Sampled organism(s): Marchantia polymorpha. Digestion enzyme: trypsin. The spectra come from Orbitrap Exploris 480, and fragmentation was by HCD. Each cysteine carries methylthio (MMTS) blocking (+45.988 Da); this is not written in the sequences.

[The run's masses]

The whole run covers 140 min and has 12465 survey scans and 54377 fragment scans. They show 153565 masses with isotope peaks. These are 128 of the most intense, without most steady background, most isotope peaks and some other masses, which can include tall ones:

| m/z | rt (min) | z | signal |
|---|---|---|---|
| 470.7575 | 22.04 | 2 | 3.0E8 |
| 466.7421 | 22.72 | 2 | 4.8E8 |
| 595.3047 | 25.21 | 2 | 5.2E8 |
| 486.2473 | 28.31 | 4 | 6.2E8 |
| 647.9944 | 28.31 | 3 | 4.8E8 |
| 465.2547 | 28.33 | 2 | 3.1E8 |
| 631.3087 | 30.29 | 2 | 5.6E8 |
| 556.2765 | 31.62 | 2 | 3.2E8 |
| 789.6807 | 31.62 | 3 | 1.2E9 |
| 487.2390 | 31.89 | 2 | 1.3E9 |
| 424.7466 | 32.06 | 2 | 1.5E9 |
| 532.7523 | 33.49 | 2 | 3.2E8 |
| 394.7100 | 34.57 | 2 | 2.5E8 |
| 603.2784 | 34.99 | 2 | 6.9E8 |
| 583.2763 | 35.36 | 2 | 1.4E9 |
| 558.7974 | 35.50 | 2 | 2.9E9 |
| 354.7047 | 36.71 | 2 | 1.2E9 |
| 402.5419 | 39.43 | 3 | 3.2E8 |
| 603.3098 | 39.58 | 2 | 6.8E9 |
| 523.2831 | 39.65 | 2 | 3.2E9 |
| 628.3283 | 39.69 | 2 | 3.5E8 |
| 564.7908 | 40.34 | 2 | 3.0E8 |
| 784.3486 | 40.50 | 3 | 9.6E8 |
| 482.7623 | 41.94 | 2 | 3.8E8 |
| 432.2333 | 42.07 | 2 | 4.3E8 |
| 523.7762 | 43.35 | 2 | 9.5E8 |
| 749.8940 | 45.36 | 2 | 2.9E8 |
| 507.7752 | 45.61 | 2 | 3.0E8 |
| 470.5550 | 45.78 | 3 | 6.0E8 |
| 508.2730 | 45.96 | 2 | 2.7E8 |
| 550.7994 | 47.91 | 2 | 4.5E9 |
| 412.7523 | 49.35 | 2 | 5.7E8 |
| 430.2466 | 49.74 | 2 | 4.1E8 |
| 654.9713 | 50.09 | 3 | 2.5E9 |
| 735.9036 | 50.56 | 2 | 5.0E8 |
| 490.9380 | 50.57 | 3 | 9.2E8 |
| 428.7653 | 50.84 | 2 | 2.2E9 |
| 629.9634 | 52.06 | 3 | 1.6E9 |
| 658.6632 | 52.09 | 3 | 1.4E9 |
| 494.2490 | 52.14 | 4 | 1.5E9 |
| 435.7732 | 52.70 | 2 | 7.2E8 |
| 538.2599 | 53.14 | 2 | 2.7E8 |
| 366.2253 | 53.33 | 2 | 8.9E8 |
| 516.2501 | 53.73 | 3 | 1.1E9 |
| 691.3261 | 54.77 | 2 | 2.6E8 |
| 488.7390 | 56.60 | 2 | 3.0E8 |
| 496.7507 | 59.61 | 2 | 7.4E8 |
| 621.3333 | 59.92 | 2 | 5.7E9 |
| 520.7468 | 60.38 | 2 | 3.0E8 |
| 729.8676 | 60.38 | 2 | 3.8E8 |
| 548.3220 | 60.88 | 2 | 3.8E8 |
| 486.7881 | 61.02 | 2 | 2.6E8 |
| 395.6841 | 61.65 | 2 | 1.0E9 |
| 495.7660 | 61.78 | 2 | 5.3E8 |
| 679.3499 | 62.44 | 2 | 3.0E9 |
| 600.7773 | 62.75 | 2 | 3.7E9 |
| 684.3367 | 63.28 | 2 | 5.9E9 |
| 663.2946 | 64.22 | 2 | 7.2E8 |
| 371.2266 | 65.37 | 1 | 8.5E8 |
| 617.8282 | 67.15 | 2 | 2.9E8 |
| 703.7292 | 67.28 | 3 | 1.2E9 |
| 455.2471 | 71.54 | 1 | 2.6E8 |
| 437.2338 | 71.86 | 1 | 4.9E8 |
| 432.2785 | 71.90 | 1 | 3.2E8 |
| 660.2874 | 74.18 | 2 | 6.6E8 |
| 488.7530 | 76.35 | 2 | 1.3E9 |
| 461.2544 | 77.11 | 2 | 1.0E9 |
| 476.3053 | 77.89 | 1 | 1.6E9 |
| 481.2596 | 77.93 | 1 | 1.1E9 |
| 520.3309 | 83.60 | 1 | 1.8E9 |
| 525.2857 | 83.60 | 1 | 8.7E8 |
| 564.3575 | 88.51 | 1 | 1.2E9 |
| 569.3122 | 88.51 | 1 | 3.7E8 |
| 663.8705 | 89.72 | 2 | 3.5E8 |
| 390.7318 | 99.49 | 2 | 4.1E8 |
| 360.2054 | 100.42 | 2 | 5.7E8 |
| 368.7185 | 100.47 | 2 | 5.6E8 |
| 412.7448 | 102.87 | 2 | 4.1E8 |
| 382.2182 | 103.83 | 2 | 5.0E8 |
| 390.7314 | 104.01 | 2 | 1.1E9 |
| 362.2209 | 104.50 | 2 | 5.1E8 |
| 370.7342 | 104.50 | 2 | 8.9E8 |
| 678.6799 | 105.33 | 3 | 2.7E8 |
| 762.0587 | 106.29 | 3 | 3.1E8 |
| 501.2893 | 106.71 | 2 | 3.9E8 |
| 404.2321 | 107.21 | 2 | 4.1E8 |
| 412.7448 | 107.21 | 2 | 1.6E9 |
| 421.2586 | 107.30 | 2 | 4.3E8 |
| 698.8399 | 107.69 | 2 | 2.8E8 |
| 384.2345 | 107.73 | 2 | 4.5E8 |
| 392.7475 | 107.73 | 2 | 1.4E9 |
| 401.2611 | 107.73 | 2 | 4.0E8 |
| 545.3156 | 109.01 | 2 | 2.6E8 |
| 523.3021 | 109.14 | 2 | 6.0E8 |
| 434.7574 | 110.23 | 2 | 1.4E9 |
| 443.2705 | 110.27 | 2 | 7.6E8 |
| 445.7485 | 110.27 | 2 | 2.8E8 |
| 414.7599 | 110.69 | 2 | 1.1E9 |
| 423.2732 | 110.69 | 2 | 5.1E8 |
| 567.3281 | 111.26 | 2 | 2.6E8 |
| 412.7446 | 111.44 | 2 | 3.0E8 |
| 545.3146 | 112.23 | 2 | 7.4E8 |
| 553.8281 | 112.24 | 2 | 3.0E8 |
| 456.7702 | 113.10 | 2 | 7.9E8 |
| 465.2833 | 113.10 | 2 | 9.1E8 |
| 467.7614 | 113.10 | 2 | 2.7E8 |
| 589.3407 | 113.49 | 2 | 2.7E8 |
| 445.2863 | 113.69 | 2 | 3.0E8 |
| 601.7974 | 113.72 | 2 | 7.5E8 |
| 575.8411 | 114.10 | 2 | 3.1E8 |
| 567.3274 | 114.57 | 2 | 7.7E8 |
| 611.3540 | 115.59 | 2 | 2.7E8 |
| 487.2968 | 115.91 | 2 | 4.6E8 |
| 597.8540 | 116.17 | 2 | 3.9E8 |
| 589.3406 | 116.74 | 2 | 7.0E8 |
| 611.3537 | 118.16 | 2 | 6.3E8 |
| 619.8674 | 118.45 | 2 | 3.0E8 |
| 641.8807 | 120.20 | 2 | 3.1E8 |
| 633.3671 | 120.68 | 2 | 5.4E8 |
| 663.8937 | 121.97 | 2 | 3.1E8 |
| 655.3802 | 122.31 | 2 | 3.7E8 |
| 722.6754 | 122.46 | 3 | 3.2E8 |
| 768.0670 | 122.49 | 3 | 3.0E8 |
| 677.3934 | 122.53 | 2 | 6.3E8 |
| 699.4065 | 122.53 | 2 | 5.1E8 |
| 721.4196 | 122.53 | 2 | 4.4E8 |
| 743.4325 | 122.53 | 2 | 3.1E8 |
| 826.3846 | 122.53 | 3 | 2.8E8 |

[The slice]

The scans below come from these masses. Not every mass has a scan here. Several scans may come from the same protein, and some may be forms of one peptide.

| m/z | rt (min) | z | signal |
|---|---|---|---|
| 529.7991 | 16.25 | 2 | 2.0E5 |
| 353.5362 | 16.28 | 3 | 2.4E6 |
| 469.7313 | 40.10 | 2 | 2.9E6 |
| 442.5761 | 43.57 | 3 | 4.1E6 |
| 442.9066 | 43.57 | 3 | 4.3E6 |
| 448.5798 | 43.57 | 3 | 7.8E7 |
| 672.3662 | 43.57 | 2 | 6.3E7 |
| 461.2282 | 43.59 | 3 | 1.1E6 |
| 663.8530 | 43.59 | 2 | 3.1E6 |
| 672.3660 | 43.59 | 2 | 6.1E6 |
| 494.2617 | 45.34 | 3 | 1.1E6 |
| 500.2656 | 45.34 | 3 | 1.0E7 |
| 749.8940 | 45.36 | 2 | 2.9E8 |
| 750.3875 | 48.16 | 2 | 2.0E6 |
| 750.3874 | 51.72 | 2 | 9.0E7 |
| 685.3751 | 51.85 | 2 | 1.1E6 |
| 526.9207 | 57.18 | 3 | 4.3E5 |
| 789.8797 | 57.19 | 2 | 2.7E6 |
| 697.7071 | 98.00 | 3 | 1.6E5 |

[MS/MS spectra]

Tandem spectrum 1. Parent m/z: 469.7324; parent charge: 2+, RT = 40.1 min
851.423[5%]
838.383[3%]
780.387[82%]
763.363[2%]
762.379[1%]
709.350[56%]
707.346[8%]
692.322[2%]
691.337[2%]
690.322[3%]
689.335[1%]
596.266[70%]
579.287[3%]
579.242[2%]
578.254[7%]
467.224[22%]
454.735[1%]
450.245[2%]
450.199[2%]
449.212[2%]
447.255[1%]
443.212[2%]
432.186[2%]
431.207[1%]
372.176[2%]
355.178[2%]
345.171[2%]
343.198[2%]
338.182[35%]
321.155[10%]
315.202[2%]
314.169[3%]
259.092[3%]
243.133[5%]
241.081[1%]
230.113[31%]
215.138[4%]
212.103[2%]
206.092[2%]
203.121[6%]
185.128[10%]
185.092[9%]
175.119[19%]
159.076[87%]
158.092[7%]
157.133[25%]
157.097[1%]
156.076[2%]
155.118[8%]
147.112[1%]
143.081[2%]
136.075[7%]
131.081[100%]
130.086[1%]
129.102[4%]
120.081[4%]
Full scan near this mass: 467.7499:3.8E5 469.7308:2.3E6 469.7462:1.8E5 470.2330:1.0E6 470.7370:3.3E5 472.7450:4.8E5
Candidate peptides:
- SAALEEYR (confidence 0.99)
Identified fragments:
851.423[5%] "y7+"
838.383[3%] "?"
780.387[82%] "y6+"
763.363[2%] "y6-NH3+"
762.379[1%] "y6-H2O+"
709.350[56%] "y5+"
707.346[8%] "?"
692.322[2%] "y5-NH3+"
691.337[2%] "y5-H2O+"
690.322[3%] "?"
689.335[1%] "?"
596.266[70%] "y4+"
579.287[3%] "?"
579.242[2%] "y4-NH3+"
578.254[7%] "y4-H2O+"
467.224[22%] "y3+"
454.735[1%] "?"
450.245[2%] "?"
450.199[2%] "y3-NH3+"
449.212[2%] "y3-H2O+"
447.255[1%] "?"
443.212[2%] "ALEE internal"
432.186[2%] "?"
431.207[1%] "?"
372.176[2%] "LEE internal"
355.178[2%] "y5++"
345.171[2%] "?"
343.198[2%] "b4+"
338.182[35%] "y2+"
321.155[10%] "y2-NH3+"
315.202[2%] "a4+"
314.169[3%] "ALE internal"
259.092[3%] "EE internal"
243.133[5%] "LE internal"
241.081[1%] "EE-H2O internal"
230.113[31%] "b3+"
215.138[4%] "LE-CO internal"
212.103[2%] "b3-H2O+"
206.092[2%] "?"
203.121[6%] "?"
185.128[10%] "AL internal"
185.092[9%] "?"
175.119[19%] "y1+"
159.076[87%] "b2+"
158.092[7%] "y1-NH3+"
157.133[25%] "AL-CO internal"
157.097[1%] "?"
156.076[2%] "?"
155.118[8%] "?"
147.112[1%] "?"
143.081[2%] "AA internal"
136.075[7%] "Imm-Y"
131.081[100%] "a2+"
130.086[1%] "?"
129.102[4%] "?"
120.081[4%] "?"

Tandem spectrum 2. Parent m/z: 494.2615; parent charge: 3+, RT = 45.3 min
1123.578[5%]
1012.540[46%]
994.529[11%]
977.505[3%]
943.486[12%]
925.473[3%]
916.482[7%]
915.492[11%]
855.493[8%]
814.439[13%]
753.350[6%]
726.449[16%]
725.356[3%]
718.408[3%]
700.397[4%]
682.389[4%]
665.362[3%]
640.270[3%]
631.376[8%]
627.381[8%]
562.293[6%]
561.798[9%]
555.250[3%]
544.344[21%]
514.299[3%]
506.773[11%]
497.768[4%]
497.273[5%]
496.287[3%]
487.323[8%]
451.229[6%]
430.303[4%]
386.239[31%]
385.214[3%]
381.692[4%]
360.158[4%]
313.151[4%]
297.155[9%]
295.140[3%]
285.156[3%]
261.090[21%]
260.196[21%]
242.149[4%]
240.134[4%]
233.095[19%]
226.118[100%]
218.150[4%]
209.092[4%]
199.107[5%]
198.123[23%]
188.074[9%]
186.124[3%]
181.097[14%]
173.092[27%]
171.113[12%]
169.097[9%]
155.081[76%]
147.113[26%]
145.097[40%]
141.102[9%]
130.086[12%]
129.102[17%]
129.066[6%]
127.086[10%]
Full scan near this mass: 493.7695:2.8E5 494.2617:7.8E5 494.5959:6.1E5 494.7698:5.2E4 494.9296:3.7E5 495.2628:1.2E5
Candidate peptides:
- ATAPQPTNS(-18.01)SGGGILK (confidence 0.85)
Identified fragments:
1123.578[5%] "y12-NH3+"
1012.540[46%] "y11+"
994.529[11%] "y11-H2O+"
977.505[3%] "?"
943.486[12%] "?"
925.473[3%] "?"
916.482[7%] "?"
915.492[11%] "y10+"
855.493[8%] "?"
814.439[13%] "y9+"
753.350[6%] "?"
726.449[16%] "?"
725.356[3%] "?"
718.408[3%] "?"
700.397[4%] "y8+"
682.389[4%] "y8-H2O+"
665.362[3%] "?"
640.270[3%] "?"
631.376[8%] "y7+"
627.381[8%] "?"
562.293[6%] "y12-NH3++"
561.798[9%] "y12-H2O++"
555.250[3%] "?"
544.344[21%] "y6+"
514.299[3%] "?"
506.773[11%] "y11++"
497.768[4%] "y11-H2O++"
497.273[5%] "?"
496.287[3%] "?"
487.323[8%] "y5+"
451.229[6%] "b5-H2O+"
430.303[4%] "y4+"
386.239[31%] "?"
385.214[3%] "?"
381.692[4%] "?"
360.158[4%] "?"
313.151[4%] "PTN internal"
297.155[9%] "APQ internal"
295.140[3%] "PTN-H2O internal"
285.156[3%] "GGGI internal"
261.090[21%] "?"
260.196[21%] "y2+"
242.149[4%] "?"
240.134[4%] "?"
233.095[19%] "?"
226.118[100%] "b3-H2O+"
218.150[4%] "?"
209.092[4%] "?"
199.107[5%] "PT internal"
198.123[23%] "?"
188.074[9%] "?"
186.124[3%] "?"
181.097[14%] "PT-H2O internal"
173.092[27%] "b2+"
171.113[12%] "GI internal"
169.097[9%] "AP internal"
155.081[76%] "b2-H2O+"
147.113[26%] "y1+"
145.097[40%] "a2+"
141.102[9%] "AP-CO internal"
130.086[12%] "y1-NH3+"
129.102[17%] "y1-H2O+"
129.066[6%] "?"
127.086[10%] "?"

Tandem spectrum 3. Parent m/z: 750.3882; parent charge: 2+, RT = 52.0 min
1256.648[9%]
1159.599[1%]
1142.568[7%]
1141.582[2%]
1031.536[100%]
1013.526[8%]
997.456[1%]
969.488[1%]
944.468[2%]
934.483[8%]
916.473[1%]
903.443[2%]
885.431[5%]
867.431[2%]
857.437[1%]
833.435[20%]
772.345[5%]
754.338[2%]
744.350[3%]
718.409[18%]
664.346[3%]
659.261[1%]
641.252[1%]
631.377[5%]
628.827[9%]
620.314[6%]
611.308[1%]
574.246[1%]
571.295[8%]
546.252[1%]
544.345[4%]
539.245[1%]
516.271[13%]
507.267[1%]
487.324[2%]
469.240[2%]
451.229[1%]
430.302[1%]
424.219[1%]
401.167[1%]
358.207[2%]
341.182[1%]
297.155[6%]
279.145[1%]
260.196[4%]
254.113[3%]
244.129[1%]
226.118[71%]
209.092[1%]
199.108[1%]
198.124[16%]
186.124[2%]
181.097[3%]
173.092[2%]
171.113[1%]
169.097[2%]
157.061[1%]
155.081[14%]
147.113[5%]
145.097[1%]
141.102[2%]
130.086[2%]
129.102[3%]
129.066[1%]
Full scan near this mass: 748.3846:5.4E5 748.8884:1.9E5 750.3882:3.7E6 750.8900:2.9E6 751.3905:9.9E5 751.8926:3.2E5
Relative to scan 2, this peptide measures about 19.00 Da heavier. The peaks in common include that scan's b2+, y1+, y2+, y4+, y5+, y6+ and y7+. Moved by the same mass, divided by the ion's charge: scan 2's y9+ to 833.44, y10+ to 934.48, y11+ to 1031.54, y11++ to 516.27.
Candidate peptides:
- ATAPQPTN(+0.98)SSGGGILK (confidence 0.99)
Identified fragments:
1256.648[9%] "y13+"
1159.599[1%] "y12+"
1142.568[7%] "y12-NH3+"
1141.582[2%] "y12-H2O+"
1031.536[100%] "y11+"
1013.526[8%] "y11-H2O+"
997.456[1%] "?"
969.488[1%] "?"
944.468[2%] "?"
934.483[8%] "y10+"
916.473[1%] "y10-H2O+"
903.443[2%] "?"
885.431[5%] "?"
867.431[2%] "?"
857.437[1%] "?"
833.435[20%] "y9+"
772.345[5%] "?"
754.338[2%] "?"
744.350[3%] "?"
718.409[18%] "y8+"
664.346[3%] "y14++"
659.261[1%] "?"
641.252[1%] "?"
631.377[5%] "y7+"
628.827[9%] "y13++"
620.314[6%] "y13-NH3++"
611.308[1%] "?"
574.246[1%] "?"
571.295[8%] "y12-H2O++"
546.252[1%] "?"
544.345[4%] "y6+"
539.245[1%] "PQPTN(+0.98) internal"
516.271[13%] "y11++"
507.267[1%] "y11-H2O++"
487.324[2%] "y5+"
469.240[2%] "b5+"
451.229[1%] "b5-H2O+"
430.302[1%] "y4+"
424.219[1%] "PQPT internal"
401.167[1%] "PTN(+0.98)S internal"
358.207[2%] "?"
341.182[1%] "b4+"
297.155[6%] "APQ internal"
279.145[1%] "?"
260.196[4%] "y2+"
254.113[3%] "?"
244.129[1%] "b3+"
226.118[71%] "b3-H2O+"
209.092[1%] "?"
199.108[1%] "PT internal"
198.124[16%] "?"
186.124[2%] "?"
181.097[3%] "PT-H2O internal"
173.092[2%] "b2+"
171.113[1%] "GI internal"
169.097[2%] "AP internal"
157.061[1%] "?"
155.081[14%] "b2-H2O+"
147.113[5%] "y1+"
145.097[1%] "a2+"
141.102[2%] "AP-CO internal"
130.086[2%] "y1-NH3+"
129.102[3%] "y1-H2O+"
129.066[1%] "?"

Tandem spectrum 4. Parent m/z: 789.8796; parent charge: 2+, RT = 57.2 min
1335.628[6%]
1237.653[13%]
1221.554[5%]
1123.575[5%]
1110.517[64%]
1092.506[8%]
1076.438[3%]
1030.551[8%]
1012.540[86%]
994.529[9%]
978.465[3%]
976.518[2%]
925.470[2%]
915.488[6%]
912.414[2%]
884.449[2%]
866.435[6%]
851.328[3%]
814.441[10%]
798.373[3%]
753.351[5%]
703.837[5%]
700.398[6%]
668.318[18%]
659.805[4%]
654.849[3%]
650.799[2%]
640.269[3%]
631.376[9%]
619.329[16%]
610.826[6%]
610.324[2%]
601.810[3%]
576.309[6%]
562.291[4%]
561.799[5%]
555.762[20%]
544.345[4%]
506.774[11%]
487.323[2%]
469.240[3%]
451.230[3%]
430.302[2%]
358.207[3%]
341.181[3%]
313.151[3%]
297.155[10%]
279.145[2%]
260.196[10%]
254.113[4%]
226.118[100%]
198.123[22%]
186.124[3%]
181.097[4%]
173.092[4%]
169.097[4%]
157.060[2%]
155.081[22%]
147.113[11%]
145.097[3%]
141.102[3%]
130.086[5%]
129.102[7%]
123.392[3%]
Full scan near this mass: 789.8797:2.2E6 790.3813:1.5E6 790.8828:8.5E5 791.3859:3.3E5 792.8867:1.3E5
Relative to scan 3, the neutral mass is about 78.98 Da heavier. The peaks in common include scan 3's b4+, b5+, y1+, y2+, y4+, y5+, y6+ and y7+. Moved by the same mass, divided by the ion's charge: scan 3's y9+ to 912.41, y11+ to 1110.52, y11++ to 555.76, y13+ to 1335.63, y13++ to 668.32.
Candidate peptides:
- ATAPQPTNS(+79.97)SGGGILK (confidence 0.95)
Identified fragments:
1335.628[6%] "y13+"
1237.653[13%] "y13-H3PO4+"
1221.554[5%] "y12-NH3+"
1123.575[5%] "?"
1110.517[64%] "y11+"
1092.506[8%] "y11-H2O+"
1076.438[3%] "?"
1030.551[8%] "?"
1012.540[86%] "y11-H3PO4+"
994.529[9%] "?"
978.465[3%] "?"
976.518[2%] "?"
925.470[2%] "?"
915.488[6%] "y10-H3PO4+"
912.414[2%] "y9+"
884.449[2%] "?"
866.435[6%] "?"
851.328[3%] "?"
814.441[10%] "y9-H3PO4+"
798.373[3%] "y8+"
753.351[5%] "?"
703.837[5%] "y14++"
700.398[6%] "y8-H3PO4+"
668.318[18%] "y13++"
659.805[4%] "y13-NH3++"
654.849[3%] "y14-H3PO4++"
650.799[2%] "?"
640.269[3%] "?"
631.376[9%] "y7+"
619.329[16%] "y13-H3PO4++"
610.826[6%] "?"
610.324[2%] "?"
601.810[3%] "?"
576.309[6%] "?"
562.291[4%] "?"
561.799[5%] "?"
555.762[20%] "y11++"
544.345[4%] "y6+"
506.774[11%] "y11-H3PO4++"
487.323[2%] "y5+"
469.240[3%] "b5+"
451.230[3%] "b5-H2O+"
430.302[2%] "y4+"
358.207[3%] "?"
341.181[3%] "b4+"
313.151[3%] "PTN internal"
297.155[10%] "APQ internal"
279.145[2%] "?"
260.196[10%] "y2+"
254.113[4%] "?"
226.118[100%] "b3-H2O+"
198.123[22%] "?"
186.124[3%] "?"
181.097[4%] "?"
173.092[4%] "b2+"
169.097[4%] "AP internal"
157.060[2%] "?"
155.081[22%] "b2-H2O+"
147.113[11%] "y1+"
145.097[3%] "a2+"
141.102[3%] "AP-CO internal"
130.086[5%] "y1-NH3+"
129.102[7%] "y1-H2O+"
123.392[3%] "?"

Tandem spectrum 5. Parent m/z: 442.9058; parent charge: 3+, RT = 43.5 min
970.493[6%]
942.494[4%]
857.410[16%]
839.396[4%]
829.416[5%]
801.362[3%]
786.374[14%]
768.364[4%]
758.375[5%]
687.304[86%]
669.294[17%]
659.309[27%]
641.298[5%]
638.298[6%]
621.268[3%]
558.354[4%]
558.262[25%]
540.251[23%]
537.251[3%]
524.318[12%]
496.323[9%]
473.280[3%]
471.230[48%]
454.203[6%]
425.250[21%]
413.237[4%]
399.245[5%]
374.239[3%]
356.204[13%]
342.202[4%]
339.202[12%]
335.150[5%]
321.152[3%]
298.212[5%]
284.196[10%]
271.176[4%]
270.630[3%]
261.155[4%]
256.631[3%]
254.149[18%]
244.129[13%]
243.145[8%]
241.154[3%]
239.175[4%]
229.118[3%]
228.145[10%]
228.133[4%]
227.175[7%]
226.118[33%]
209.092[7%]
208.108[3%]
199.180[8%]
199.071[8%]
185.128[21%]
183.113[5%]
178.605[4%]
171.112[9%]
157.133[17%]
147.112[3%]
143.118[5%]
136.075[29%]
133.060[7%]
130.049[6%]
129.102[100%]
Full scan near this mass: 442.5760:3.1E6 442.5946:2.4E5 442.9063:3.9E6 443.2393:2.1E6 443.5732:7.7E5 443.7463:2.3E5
Candidate peptides:
- RAQDSEVALLN(-17.03)K (confidence 0.50)
Identified fragments:
970.493[6%] "b9+"
942.494[4%] "a9+"
857.410[16%] "b8+"
839.396[4%] "b8-H2O+"
829.416[5%] "a8+"
801.362[3%] "?"
786.374[14%] "b7+"
768.364[4%] "b7-H2O+"
758.375[5%] "a7+"
687.304[86%] "b6+"
669.294[17%] "b6-H2O+"
659.309[27%] "a6+"
641.298[5%] "?"
638.298[6%] "?"
621.268[3%] "?"
558.354[4%] "?"
558.262[25%] "b5+"
540.251[23%] "b5-H2O+"
537.251[3%] "?"
524.318[12%] "?"
496.323[9%] "?"
473.280[3%] "?"
471.230[48%] "b4+"
454.203[6%] "b4-NH3+"
425.250[21%] "?"
413.237[4%] "EVAL internal"
399.245[5%] "?"
374.239[3%] "?"
356.204[13%] "b3+"
342.202[4%] "?"
339.202[12%] "y3-H2O+"
335.150[5%] "b6-H2O++"
321.152[3%] "?"
298.212[5%] "ALL internal"
284.196[10%] "VAL internal"
271.176[4%] "?"
270.630[3%] "b5-H2O++"
261.155[4%] "?"
256.631[3%] "?"
254.149[18%] "?"
244.129[13%] "y2+"
243.145[8%] "?"
241.154[3%] "?"
239.175[4%] "?"
229.118[3%] "EV internal"
228.145[10%] "b2+"
228.133[4%] "?"
227.175[7%] "LL internal"
226.118[33%] "y2-H2O+"
209.092[7%] "?"
208.108[3%] "?"
199.180[8%] "LL-CO internal"
199.071[8%] "?"
185.128[21%] "AL internal"
183.113[5%] "?"
178.605[4%] "b3++"
171.112[9%] "VA internal"
157.133[17%] "AL-CO internal"
147.112[3%] "y1+"
143.118[5%] "VA-CO internal"
136.075[29%] "?"
133.060[7%] "?"
130.049[6%] "?"
129.102[100%] "y1-H2O+"

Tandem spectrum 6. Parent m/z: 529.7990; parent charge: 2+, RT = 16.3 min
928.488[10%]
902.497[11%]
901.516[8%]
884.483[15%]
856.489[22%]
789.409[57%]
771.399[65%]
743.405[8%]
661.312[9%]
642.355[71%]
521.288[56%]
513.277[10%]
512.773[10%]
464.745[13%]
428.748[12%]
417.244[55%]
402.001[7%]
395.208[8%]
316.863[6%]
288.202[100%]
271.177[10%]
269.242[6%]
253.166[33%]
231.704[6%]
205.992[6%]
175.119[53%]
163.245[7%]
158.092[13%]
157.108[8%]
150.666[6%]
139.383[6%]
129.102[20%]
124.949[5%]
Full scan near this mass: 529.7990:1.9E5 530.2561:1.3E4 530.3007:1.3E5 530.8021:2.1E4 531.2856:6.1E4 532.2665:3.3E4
Candidate peptides:
- LRKEDELR (confidence 0.98)
Identified fragments:
928.488[10%] "y7-NH3+"
902.497[11%] "?"
901.516[8%] "?"
884.483[15%] "b7+"
856.489[22%] "a7+"
789.409[57%] "y6+"
771.399[65%] "b6+"
743.405[8%] "a6+"
661.312[9%] "y5+"
642.355[71%] "b5+"
521.288[56%] "precursor-NH3++"
513.277[10%] "?"
512.773[10%] "?"
464.745[13%] "y7-NH3++"
428.748[12%] "?"
417.244[55%] "y3+"
402.001[7%] "?"
395.208[8%] "y6++"
316.863[6%] "?"
288.202[100%] "y2+"
271.177[10%] "y2-NH3+"
269.242[6%] "?"
253.166[33%] "b2-NH3+"
231.704[6%] "?"
205.992[6%] "?"
175.119[53%] "y1+"
163.245[7%] "?"
158.092[13%] "y1-NH3+"
157.108[8%] "y1-H2O+"
150.666[6%] "?"
139.383[6%] "?"
129.102[20%] "?"
124.949[5%] "?"

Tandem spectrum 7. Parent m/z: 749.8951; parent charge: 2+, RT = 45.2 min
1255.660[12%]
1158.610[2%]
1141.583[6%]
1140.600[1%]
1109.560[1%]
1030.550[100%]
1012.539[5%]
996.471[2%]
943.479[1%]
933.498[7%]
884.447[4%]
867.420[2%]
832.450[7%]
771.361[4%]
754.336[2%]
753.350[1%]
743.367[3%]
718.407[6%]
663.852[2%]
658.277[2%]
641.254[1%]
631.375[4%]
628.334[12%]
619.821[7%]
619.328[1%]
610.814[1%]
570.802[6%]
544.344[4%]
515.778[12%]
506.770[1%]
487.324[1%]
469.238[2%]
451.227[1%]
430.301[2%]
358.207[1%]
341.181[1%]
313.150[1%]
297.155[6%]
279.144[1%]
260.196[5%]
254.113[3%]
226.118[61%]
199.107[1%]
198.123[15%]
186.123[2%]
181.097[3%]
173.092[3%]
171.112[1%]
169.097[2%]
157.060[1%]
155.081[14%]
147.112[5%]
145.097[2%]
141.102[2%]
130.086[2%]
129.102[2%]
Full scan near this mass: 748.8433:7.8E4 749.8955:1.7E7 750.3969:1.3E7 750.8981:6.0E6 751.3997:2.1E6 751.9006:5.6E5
Compared with scan 3, this peptide measures about 0.99 Da lighter. Shared peaks include scan 3's b5+, y1+, y2+, y4+, y5+, y6+, y7+ and y8+. Moved by the same mass, divided by the ion's charge: that scan's y9+ to 832.45, y10+ to 933.50, y11+ to 1030.55, y11++ to 515.78, y12+ to 1158.61.
Candidate peptides:
- ATAPQPTNSSGGGILK (confidence 0.99)
Identified fragments:
1255.660[12%] "y13+"
1158.610[2%] "y12+"
1141.583[6%] "y12-NH3+"
1140.600[1%] "y12-H2O+"
1109.560[1%] "?"
1030.550[100%] "y11+"
1012.539[5%] "y11-H2O+"
996.471[2%] "?"
943.479[1%] "?"
933.498[7%] "y10+"
884.447[4%] "?"
867.420[2%] "?"
832.450[7%] "y9+"
771.361[4%] "?"
754.336[2%] "?"
753.350[1%] "?"
743.367[3%] "?"
718.407[6%] "y8+"
663.852[2%] "y14++"
658.277[2%] "?"
641.254[1%] "?"
631.375[4%] "y7+"
628.334[12%] "y13++"
619.821[7%] "y13-NH3++"
619.328[1%] "y13-H2O++"
610.814[1%] "?"
570.802[6%] "y12-H2O++"
544.344[4%] "y6+"
515.778[12%] "y11++"
506.770[1%] "y11-H2O++"
487.324[1%] "y5+"
469.238[2%] "b5+"
451.227[1%] "b5-H2O+"
430.301[2%] "y4+"
358.207[1%] "?"
341.181[1%] "b4+"
313.150[1%] "PTN internal"
297.155[6%] "APQ internal"
279.144[1%] "?"
260.196[5%] "y2+"
254.113[3%] "?"
226.118[61%] "b3-H2O+"
199.107[1%] "PT internal"
198.123[15%] "?"
186.123[2%] "?"
181.097[3%] "PT-H2O internal"
173.092[3%] "b2+"
171.112[1%] "GI internal"
169.097[2%] "AP internal"
157.060[1%] "?"
155.081[14%] "b2-H2O+"
147.112[5%] "y1+"
145.097[2%] "a2+"
141.102[2%] "AP-CO internal"
130.086[2%] "y1-NH3+"
129.102[2%] "y1-H2O+"

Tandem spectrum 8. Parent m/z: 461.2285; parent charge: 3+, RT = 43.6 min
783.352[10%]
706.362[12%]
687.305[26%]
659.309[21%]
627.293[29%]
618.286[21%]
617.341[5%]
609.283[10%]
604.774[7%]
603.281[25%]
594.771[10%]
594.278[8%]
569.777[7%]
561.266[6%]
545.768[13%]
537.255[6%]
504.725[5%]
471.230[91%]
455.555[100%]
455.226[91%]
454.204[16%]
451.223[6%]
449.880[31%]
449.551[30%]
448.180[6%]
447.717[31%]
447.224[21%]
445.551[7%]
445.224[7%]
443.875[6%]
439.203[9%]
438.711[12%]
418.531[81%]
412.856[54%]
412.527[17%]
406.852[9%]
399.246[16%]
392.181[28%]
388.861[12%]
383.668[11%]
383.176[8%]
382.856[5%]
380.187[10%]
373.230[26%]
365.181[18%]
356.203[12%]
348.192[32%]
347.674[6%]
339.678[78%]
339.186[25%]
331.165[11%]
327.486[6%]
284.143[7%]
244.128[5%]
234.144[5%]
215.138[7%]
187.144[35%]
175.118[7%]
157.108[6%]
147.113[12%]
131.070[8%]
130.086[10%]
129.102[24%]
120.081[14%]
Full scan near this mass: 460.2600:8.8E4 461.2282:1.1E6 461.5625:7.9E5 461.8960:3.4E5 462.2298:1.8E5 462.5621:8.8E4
Candidate peptides: not identified

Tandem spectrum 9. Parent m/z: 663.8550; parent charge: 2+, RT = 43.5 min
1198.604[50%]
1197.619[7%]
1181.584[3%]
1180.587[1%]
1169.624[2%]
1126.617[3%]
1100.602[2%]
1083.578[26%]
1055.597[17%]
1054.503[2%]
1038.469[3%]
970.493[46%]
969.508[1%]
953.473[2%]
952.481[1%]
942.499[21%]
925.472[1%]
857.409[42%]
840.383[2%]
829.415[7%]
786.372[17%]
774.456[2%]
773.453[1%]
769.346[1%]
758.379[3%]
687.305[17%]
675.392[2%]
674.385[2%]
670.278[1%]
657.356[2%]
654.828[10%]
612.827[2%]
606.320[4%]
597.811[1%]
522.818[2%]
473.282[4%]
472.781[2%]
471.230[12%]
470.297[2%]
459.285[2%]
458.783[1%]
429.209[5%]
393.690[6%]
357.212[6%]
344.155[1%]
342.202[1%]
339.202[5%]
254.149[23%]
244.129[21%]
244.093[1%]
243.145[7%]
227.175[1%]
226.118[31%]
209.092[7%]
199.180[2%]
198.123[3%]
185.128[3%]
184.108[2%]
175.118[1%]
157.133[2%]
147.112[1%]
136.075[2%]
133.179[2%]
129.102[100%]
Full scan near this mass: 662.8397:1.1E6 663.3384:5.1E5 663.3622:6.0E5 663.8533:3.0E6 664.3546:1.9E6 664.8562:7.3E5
Candidate peptides:
- RAQDSEVALLN(-17.03)K (confidence 0.70)
Identified fragments:
1198.604[50%] "?"
1197.619[7%] "?"
1181.584[3%] "?"
1180.587[1%] "b11+"
1169.624[2%] "?"
1126.617[3%] "?"
1100.602[2%] "?"
1083.578[26%] "b10+"
1055.597[17%] "?"
1054.503[2%] "?"
1038.469[3%] "?"
970.493[46%] "b9+"
969.508[1%] "?"
953.473[2%] "b9-NH3+"
952.481[1%] "b9-H2O+"
942.499[21%] "a9+"
925.472[1%] "?"
857.409[42%] "b8+"
840.383[2%] "b8-NH3+"
829.415[7%] "a8+"
786.372[17%] "b7+"
774.456[2%] "?"
773.453[1%] "?"
769.346[1%] "b7-NH3+"
758.379[3%] "a7+"
687.305[17%] "b6+"
675.392[2%] "?"
674.385[2%] "?"
670.278[1%] "b6-NH3+"
657.356[2%] "?"
654.828[10%] "?"
612.827[2%] "?"
606.320[4%] "?"
597.811[1%] "?"
522.818[2%] "?"
473.282[4%] "?"
472.781[2%] "?"
471.230[12%] "b4+"
470.297[2%] "y4+"
459.285[2%] "?"
458.783[1%] "?"
429.209[5%] "b8++"
393.690[6%] "b7++"
357.212[6%] "y3+"
344.155[1%] "b6++"
342.202[1%] "?"
339.202[5%] "y3-H2O+"
254.149[23%] "?"
244.129[21%] "y2+"
244.093[1%] "?"
243.145[7%] "?"
227.175[1%] "?"
226.118[31%] "y2-H2O+"
209.092[7%] "?"
199.180[2%] "?"
198.123[3%] "?"
185.128[3%] "?"
184.108[2%] "?"
175.118[1%] "?"
157.133[2%] "?"
147.112[1%] "y1+"
136.075[2%] "?"
133.179[2%] "?"
129.102[100%] "y1-H2O+"

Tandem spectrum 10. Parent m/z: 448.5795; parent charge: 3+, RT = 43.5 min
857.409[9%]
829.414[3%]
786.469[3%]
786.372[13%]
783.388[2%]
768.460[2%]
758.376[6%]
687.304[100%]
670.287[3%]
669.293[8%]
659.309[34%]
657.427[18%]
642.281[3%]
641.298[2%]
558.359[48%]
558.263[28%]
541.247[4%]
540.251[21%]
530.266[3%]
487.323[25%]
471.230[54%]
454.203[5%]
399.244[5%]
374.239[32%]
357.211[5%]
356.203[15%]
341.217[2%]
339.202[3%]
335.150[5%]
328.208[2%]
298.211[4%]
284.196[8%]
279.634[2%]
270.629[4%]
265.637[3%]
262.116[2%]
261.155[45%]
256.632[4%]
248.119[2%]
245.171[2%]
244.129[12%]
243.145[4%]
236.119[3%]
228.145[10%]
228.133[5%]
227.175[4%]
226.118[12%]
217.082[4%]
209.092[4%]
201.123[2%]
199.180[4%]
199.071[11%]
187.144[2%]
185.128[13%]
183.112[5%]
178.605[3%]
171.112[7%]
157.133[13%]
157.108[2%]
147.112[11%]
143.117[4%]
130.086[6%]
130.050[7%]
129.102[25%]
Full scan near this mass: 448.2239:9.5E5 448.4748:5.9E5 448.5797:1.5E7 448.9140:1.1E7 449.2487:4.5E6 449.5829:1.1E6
Candidate peptides:
- RAQDSEVALLNK (confidence 0.99)
Identified fragments:
857.409[9%] "b8+"
829.414[3%] "a8+"
786.469[3%] "y7+"
786.372[13%] "b7+"
783.388[2%] "?"
768.460[2%] "y7-H2O+"
758.376[6%] "a7+"
687.304[100%] "b6+"
670.287[3%] "?"
669.293[8%] "b6-H2O+"
659.309[34%] "a6+"
657.427[18%] "y6+"
642.281[3%] "?"
641.298[2%] "?"
558.359[48%] "y5+"
558.263[28%] "b5+"
541.247[4%] "?"
540.251[21%] "b5-H2O+"
530.266[3%] "a5+"
487.323[25%] "y4+"
471.230[54%] "b4+"
454.203[5%] "b4-NH3+"
399.244[5%] "?"
374.239[32%] "y3+"
357.211[5%] "y3-NH3+"
356.203[15%] "b3+"
341.217[2%] "LLN internal"
339.202[3%] "?"
335.150[5%] "b6-H2O++"
328.208[2%] "a3+"
298.211[4%] "ALL internal"
284.196[8%] "VAL internal"
279.634[2%] "b5++"
270.629[4%] "b5-H2O++"
265.637[3%] "?"
262.116[2%] "?"
261.155[45%] "y2+"
256.632[4%] "?"
248.119[2%] "?"
245.171[2%] "?"
244.129[12%] "y2-NH3+"
243.145[4%] "y2-H2O+"
236.119[3%] "b4++"
228.145[10%] "b2+"
228.133[5%] "LN internal"
227.175[4%] "LL internal"
226.118[12%] "?"
217.082[4%] "SE internal"
209.092[4%] "?"
201.123[2%] "?"
199.180[4%] "LL-CO internal"
199.071[11%] "SE-H2O internal"
187.144[2%] "?"
185.128[13%] "AL internal"
183.112[5%] "?"
178.605[3%] "b3++"
171.112[7%] "VA internal"
157.133[13%] "AL-CO internal"
157.108[2%] "?"
147.112[11%] "y1+"
143.117[4%] "VA-CO internal"
130.086[6%] "y1-NH3+"
130.050[7%] "?"
129.102[25%] "y1-H2O+"

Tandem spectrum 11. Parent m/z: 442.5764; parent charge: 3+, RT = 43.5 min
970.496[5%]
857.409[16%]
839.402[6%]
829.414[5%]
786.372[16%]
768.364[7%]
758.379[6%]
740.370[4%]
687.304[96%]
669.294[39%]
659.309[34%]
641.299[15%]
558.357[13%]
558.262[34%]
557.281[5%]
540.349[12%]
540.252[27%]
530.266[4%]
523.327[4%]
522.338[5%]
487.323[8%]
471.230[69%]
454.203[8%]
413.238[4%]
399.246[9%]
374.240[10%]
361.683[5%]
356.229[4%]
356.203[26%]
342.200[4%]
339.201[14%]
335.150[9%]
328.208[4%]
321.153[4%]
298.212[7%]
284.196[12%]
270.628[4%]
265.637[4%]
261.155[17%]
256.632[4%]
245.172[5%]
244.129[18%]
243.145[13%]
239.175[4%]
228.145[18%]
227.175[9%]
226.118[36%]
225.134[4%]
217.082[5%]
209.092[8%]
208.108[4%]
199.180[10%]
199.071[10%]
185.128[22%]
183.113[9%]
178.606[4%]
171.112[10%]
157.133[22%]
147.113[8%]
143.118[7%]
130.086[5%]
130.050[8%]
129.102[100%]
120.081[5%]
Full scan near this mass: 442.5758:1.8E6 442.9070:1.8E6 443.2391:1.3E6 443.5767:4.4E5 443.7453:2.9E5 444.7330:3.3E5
Candidate peptides: no confident match

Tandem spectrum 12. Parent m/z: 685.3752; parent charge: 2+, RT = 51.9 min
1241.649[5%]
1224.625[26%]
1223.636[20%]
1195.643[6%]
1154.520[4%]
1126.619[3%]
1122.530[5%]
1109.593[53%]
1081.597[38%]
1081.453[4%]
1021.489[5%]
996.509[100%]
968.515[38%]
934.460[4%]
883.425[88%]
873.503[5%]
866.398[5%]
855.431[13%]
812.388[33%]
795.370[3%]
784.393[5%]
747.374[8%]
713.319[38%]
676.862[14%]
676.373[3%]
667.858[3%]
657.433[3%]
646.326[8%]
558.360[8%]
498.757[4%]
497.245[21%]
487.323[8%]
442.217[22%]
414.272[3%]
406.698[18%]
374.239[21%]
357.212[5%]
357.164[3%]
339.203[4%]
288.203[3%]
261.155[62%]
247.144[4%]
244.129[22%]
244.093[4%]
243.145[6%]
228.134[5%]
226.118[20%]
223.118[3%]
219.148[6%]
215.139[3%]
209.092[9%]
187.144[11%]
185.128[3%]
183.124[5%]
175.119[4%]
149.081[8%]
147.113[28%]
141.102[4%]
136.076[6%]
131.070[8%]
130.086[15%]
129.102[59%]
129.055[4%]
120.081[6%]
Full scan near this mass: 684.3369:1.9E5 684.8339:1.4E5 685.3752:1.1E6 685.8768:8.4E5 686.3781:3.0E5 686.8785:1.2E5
Relative to scan 10, the neutral mass is about 26.02 Da heavier. Recurring here: that scan's y1+, y2+, y3+, y4+, y5+ and y6+. Shifted by that mass: scan 10's b4+ to 497.25, b6+ to 713.32, b7+ to 812.39, b8+ to 883.43.
Candidate peptides:
- (+26.02)-RAQDSEVALLNK (confidence 0.65)
Identified fragments:
1241.649[5%] "?"
1224.625[26%] "?"
1223.636[20%] "b11+"
1195.643[6%] "a11+"
1154.520[4%] "?"
1126.619[3%] "?"
1122.530[5%] "?"
1109.593[53%] "b10+"
1081.597[38%] "a10+"
1081.453[4%] "?"
1021.489[5%] "?"
996.509[100%] "b9+"
968.515[38%] "a9+"
934.460[4%] "?"
883.425[88%] "b8+"
873.503[5%] "y8+"
866.398[5%] "b8-NH3+"
855.431[13%] "a8+"
812.388[33%] "b7+"
795.370[3%] "b7-NH3+"
784.393[5%] "a7+"
747.374[8%] "?"
713.319[38%] "b6+"
676.862[14%] "precursor-NH3++"
676.373[3%] "precursor-H2O++"
667.858[3%] "?"
657.433[3%] "y6+"
646.326[8%] "?"
558.360[8%] "y5+"
498.757[4%] "b9++"
497.245[21%] "b4+"
487.323[8%] "y4+"
442.217[22%] "b8++"
414.272[3%] "?"
406.698[18%] "b7++"
374.239[21%] "y3+"
357.212[5%] "y3-NH3+"
357.164[3%] "b6++"
339.203[4%] "?"
288.203[3%] "?"
261.155[62%] "y2+"
247.144[4%] "?"
244.129[22%] "y2-NH3+"
244.093[4%] "QD internal"
243.145[6%] "y2-H2O+"
228.134[5%] "LN internal"
226.118[20%] "?"
223.118[3%] "?"
219.148[6%] "?"
215.139[3%] "?"
209.092[9%] "?"
187.144[11%] "?"
185.128[3%] "AL internal"
183.124[5%] "b1+"
175.119[4%] "?"
149.081[8%] "?"
147.113[28%] "y1+"
141.102[4%] "?"
136.076[6%] "?"
131.070[8%] "?"
130.086[15%] "y1-NH3+"
129.102[59%] "y1-H2O+"
129.055[4%] "?"
120.081[6%] "?"

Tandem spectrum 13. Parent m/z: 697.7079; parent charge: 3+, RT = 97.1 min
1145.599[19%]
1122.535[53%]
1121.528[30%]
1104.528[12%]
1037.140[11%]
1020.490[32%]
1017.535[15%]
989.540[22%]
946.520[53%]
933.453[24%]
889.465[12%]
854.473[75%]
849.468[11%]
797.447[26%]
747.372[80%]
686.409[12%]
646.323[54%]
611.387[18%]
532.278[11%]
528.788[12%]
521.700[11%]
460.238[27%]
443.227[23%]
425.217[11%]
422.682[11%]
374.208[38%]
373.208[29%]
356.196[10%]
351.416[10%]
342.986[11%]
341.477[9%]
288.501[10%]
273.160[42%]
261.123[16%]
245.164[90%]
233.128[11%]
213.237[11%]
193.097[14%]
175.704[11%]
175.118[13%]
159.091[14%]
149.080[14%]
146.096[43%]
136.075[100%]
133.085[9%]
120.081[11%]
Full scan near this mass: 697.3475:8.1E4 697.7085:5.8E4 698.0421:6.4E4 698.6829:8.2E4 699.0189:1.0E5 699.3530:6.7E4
Candidate peptides:
- RLVLEADGYQPYLLSPEK (confidence 0.99)
Identified fragments:
1145.599[19%] "b10+"
1122.535[53%] "?"
1121.528[30%] "?"
1104.528[12%] "?"
1037.140[11%] "?"
1020.490[32%] "?"
1017.535[15%] "b9+"
989.540[22%] "a9+"
946.520[53%] "y8+"
933.453[24%] "?"
889.465[12%] "?"
854.473[75%] "b8+"
849.468[11%] "y7+"
797.447[26%] "b7+"
747.372[80%] "?"
686.409[12%] "y6+"
646.323[54%] "?"
611.387[18%] "b5+"
532.278[11%] "?"
528.788[12%] "y9-H2O++"
521.700[11%] "?"
460.238[27%] "y4+"
443.227[23%] "?"
425.217[11%] "?"
422.682[11%] "?"
374.208[38%] "PYL internal"
373.208[29%] "y3+"
356.196[10%] "?"
351.416[10%] "?"
342.986[11%] "?"
341.477[9%] "?"
288.501[10%] "?"
273.160[42%] "?"
261.123[16%] "?"
245.164[90%] "?"
233.128[11%] "?"
213.237[11%] "?"
193.097[14%] "?"
175.704[11%] "?"
175.118[13%] "?"
159.091[14%] "?"
149.080[14%] "?"
146.096[43%] "?"
136.075[100%] "Imm-Y"
133.085[9%] "?"
120.081[11%] "?"

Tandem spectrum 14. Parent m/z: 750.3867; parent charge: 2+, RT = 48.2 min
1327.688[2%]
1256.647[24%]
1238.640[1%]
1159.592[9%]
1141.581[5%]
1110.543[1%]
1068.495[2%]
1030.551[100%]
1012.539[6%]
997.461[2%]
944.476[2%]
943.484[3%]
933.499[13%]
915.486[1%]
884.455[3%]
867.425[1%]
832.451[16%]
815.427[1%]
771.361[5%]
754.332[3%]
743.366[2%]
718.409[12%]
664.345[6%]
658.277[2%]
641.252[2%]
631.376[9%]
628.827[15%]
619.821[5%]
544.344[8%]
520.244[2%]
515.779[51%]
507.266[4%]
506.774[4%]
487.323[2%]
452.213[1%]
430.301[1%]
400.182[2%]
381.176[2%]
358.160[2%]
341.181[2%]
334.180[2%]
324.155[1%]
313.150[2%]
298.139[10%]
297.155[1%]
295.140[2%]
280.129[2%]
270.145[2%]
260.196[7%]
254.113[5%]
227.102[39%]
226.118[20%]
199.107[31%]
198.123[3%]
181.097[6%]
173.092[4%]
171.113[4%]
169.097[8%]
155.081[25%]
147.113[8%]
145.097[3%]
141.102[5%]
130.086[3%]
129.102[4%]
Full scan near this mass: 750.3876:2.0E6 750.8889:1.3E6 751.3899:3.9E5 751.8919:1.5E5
Same precursor as scan 3, but 4 min earlier. A modification may sit on another residue here, which would move the fragments between the two sites. The peaks in common include that scan's y5+, y6+, y7+, y8+, y12+, y13+, y13++ and y14++.
Candidate peptides:
- ATAPQ(+0.98)PTNSSGGGILK (confidence 0.99)
Identified fragments:
1327.688[2%] "y14+"
1256.647[24%] "y13+"
1238.640[1%] "y13-H2O+"
1159.592[9%] "y12+"
1141.581[5%] "y12-H2O+"
1110.543[1%] "?"
1068.495[2%] "?"
1030.551[100%] "y11+"
1012.539[6%] "y11-H2O+"
997.461[2%] "?"
944.476[2%] "?"
943.484[3%] "?"
933.499[13%] "y10+"
915.486[1%] "y10-H2O+"
884.455[3%] "?"
867.425[1%] "?"
832.451[16%] "y9+"
815.427[1%] "y9-NH3+"
771.361[5%] "?"
754.332[3%] "?"
743.366[2%] "?"
718.409[12%] "y8+"
664.345[6%] "y14++"
658.277[2%] "?"
641.252[2%] "?"
631.376[9%] "y7+"
628.827[15%] "y13++"
619.821[5%] "y13-H2O++"
544.344[8%] "y6+"
520.244[2%] "?"
515.779[51%] "y11++"
507.266[4%] "y11-NH3++"
506.774[4%] "y11-H2O++"
487.323[2%] "y5+"
452.213[1%] "b5-H2O+"
430.301[1%] "y4+"
400.182[2%] "PTNS internal"
381.176[2%] "?"
358.160[2%] "?"
341.181[2%] "b4+"
334.180[2%] "?"
324.155[1%] "PQ(+0.98)P internal"
313.150[2%] "PTN internal"
298.139[10%] "APQ(+0.98) internal"
297.155[1%] "?"
295.140[2%] "PTN-H2O internal"
280.129[2%] "?"
270.145[2%] "TAP internal"
260.196[7%] "y2+"
254.113[5%] "?"
227.102[39%] "PQ(+0.98) internal"
226.118[20%] "b3-H2O+"
199.107[31%] "PT internal"
198.123[3%] "?"
181.097[6%] "PT-H2O internal"
173.092[4%] "b2+"
171.113[4%] "GI internal"
169.097[8%] "AP internal"
155.081[25%] "b2-H2O+"
147.113[8%] "y1+"
145.097[3%] "a2+"
141.102[5%] "AP-CO internal"
130.086[3%] "y1-NH3+"
129.102[4%] "y1-H2O+"

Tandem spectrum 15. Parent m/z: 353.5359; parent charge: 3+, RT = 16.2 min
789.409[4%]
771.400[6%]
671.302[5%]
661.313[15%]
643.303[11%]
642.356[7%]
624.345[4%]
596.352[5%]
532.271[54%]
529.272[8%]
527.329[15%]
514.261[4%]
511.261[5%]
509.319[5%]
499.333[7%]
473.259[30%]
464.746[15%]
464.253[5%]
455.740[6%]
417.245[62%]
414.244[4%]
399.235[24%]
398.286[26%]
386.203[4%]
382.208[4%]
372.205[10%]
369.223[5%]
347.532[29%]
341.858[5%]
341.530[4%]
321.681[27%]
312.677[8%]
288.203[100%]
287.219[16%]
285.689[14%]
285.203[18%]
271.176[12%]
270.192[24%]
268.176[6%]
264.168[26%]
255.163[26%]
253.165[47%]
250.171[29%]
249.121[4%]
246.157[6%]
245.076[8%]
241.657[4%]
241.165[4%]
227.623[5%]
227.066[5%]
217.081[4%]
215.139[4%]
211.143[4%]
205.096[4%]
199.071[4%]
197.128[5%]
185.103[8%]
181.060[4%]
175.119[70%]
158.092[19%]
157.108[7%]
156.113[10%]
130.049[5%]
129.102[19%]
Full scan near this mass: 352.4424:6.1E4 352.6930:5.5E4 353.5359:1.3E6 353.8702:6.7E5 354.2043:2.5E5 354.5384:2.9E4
Same neutral mass as scan 6, at another charge and at about the same time. Recurring here: scan 6's b5+, b6+, y1+, y2+, y3+, y5+ and y6+.
Candidate peptides:
- LRKEDELR (confidence 0.99)
Identified fragments:
789.409[4%] "y6+"
771.400[6%] "b6+"
671.302[5%] "?"
661.313[15%] "y5+"
643.303[11%] "y5-H2O+"
642.356[7%] "b5+"
624.345[4%] "b5-H2O+"
596.352[5%] "?"
532.271[54%] "y4+"
529.272[8%] "RKED internal"
527.329[15%] "b4+"
514.261[4%] "y4-H2O+"
511.261[5%] "?"
509.319[5%] "b4-H2O+"
499.333[7%] "a4+"
473.259[30%] "y7++"
464.746[15%] "y7-NH3++"
464.253[5%] "y7-H2O++"
455.740[6%] "?"
417.245[62%] "y3+"
414.244[4%] "RKE internal"
399.235[24%] "y3-H2O+"
398.286[26%] "b3+"
386.203[4%] "b6++"
382.208[4%] "?"
372.205[10%] "?"
369.223[5%] "?"
347.532[29%] "precursor-H2O+++"
341.858[5%] "?"
341.530[4%] "?"
321.681[27%] "b5++"
312.677[8%] "b5-H2O++"
288.203[100%] "y2+"
287.219[16%] "?"
285.689[14%] "?"
285.203[18%] "RK internal"
271.176[12%] "y2-NH3+"
270.192[24%] "b2+"
268.176[6%] "?"
264.168[26%] "b4++"
255.163[26%] "b4-H2O++"
253.165[47%] "b2-NH3+"
250.171[29%] "?"
249.121[4%] "?"
246.157[6%] "?"
245.076[8%] "ED internal"
241.657[4%] "?"
241.165[4%] "?"
227.623[5%] "?"
227.066[5%] "ED-H2O internal"
217.081[4%] "ED-CO internal"
215.139[4%] "?"
211.143[4%] "?"
205.096[4%] "?"
199.071[4%] "?"
197.128[5%] "?"
185.103[8%] "?"
181.060[4%] "?"
175.119[70%] "y1+"
158.092[19%] "y1-NH3+"
157.108[7%] "y1-H2O+"
156.113[10%] "?"
130.049[5%] "?"
129.102[19%] "?"

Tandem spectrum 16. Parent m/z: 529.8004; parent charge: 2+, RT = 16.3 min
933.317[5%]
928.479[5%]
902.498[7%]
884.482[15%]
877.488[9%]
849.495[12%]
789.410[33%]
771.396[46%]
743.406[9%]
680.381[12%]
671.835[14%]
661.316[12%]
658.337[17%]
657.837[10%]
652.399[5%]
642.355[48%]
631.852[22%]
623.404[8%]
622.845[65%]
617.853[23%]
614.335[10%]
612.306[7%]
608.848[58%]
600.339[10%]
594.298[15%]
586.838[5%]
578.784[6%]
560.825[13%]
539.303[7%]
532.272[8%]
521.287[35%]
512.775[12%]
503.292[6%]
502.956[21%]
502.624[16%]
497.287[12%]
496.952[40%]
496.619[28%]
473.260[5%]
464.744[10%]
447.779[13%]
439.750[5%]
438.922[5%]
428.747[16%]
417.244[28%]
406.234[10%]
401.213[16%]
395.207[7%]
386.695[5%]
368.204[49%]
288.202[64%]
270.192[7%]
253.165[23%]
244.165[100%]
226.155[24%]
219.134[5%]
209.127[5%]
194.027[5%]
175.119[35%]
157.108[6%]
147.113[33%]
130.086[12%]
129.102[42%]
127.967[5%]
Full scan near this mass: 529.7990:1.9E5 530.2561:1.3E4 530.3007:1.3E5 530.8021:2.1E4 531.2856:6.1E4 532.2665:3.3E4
Same neutral mass as scan 15, in a different charge state and at about the same time. Recurring here: scan 15's b6+, y1+, y2+, y3+, y4+, y5+, y6+ and y7++.
Candidate peptides:
- LRKEDELR (confidence 0.99)
Identified fragments:
933.317[5%] "?"
928.479[5%] "y7-NH3+"
902.498[7%] "?"
884.482[15%] "b7+"
877.488[9%] "?"
849.495[12%] "?"
789.410[33%] "y6+"
771.396[46%] "b6+"
743.406[9%] "a6+"
680.381[12%] "?"
671.835[14%] "?"
661.316[12%] "y5+"
658.337[17%] "?"
657.837[10%] "?"
652.399[5%] "?"
642.355[48%] "b5+"
631.852[22%] "?"
623.404[8%] "?"
622.845[65%] "?"
617.853[23%] "?"
614.335[10%] "?"
612.306[7%] "?"
608.848[58%] "?"
600.339[10%] "?"
594.298[15%] "?"
586.838[5%] "?"
578.784[6%] "?"
560.825[13%] "?"
539.303[7%] "?"
532.272[8%] "y4+"
521.287[35%] "precursor-NH3++"
512.775[12%] "?"
503.292[6%] "?"
502.956[21%] "?"
502.624[16%] "?"
497.287[12%] "?"
496.952[40%] "?"
496.619[28%] "?"
473.260[5%] "y7++"
464.744[10%] "y7-NH3++"
447.779[13%] "?"
439.750[5%] "?"
438.922[5%] "?"
428.747[16%] "?"
417.244[28%] "y3+"
406.234[10%] "?"
401.213[16%] "?"
395.207[7%] "y6++"
386.695[5%] "y6-NH3++"
368.204[49%] "?"
288.202[64%] "y2+"
270.192[7%] "b2+"
253.165[23%] "b2-NH3+"
244.165[100%] "?"
226.155[24%] "?"
219.134[5%] "?"
209.127[5%] "?"
194.027[5%] "?"
175.119[35%] "y1+"
157.108[6%] "y1-H2O+"
147.113[33%] "?"
130.086[12%] "?"
129.102[42%] "?"
127.967[5%] "?"

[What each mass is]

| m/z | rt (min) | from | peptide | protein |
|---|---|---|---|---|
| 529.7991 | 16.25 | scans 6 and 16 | LRKEDELR | dynamin GTPase (A0A176WGT2) |
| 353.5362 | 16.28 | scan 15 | LRKEDELR | dynamin GTPase (A0A176WGT2) |
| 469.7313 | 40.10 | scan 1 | SAALEEYR | dynamin GTPase (A0A176WGT2) |
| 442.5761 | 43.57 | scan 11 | unlabelled | - |
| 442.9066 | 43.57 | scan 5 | RAQDSEVALLN(-17.03)K (uncertain) | dynamin GTPase (A0A176WGT2), if the peptide is right |
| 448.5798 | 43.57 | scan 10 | RAQDSEVALLNK | dynamin GTPase (A0A176WGT2) |
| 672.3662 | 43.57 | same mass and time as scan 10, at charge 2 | RAQDSEVALLNK | dynamin GTPase (A0A176WGT2) |
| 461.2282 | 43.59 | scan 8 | unlabelled | - |
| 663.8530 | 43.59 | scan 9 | RAQDSEVALLN(-17.03)K (uncertain) | dynamin GTPase (A0A176WGT2), if the peptide is right |
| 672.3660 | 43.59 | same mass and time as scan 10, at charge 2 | RAQDSEVALLNK | dynamin GTPase (A0A176WGT2) |
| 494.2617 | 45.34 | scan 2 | ATAPQPTNS(-18.01)SGGGILK | dynamin GTPase (A0A176WGT2) |
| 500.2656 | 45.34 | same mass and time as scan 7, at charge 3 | ATAPQPTNSSGGGILK | dynamin GTPase (A0A176WGT2) |
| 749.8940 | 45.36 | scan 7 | ATAPQPTNSSGGGILK | dynamin GTPase (A0A176WGT2) |
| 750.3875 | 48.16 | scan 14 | ATAPQ(+0.98)PTNSSGGGILK | dynamin GTPase (A0A176WGT2) |
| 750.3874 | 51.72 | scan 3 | ATAPQPTN(+0.98)SSGGGILK | dynamin GTPase (A0A176WGT2) |
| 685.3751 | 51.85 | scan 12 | (+26.02)-RAQDSEVALLNK (uncertain) | dynamin GTPase (A0A176WGT2), if the peptide is right |
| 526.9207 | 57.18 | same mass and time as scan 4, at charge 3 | ATAPQPTNS(+79.97)SGGGILK | dynamin GTPase (A0A176WGT2) |
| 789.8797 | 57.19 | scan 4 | ATAPQPTNS(+79.97)SGGGILK | dynamin GTPase (A0A176WGT2) |
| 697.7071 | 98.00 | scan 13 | RLVLEADGYQPYLLSPEK | dynamin GTPase (A0A176WGT2) |

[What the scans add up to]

- Scans 1, 2, 3, 4, 6, 7, 10, 13, 14, 15 and 16: 5 peptides of dynamin GTPase (AXG93_1838s1110, A0A176WGT2). These scans cover residues 393-410, 467-474, 508-515 and 521-548 of its 955 residues. Scans 5, 9 and 12 may belong here too.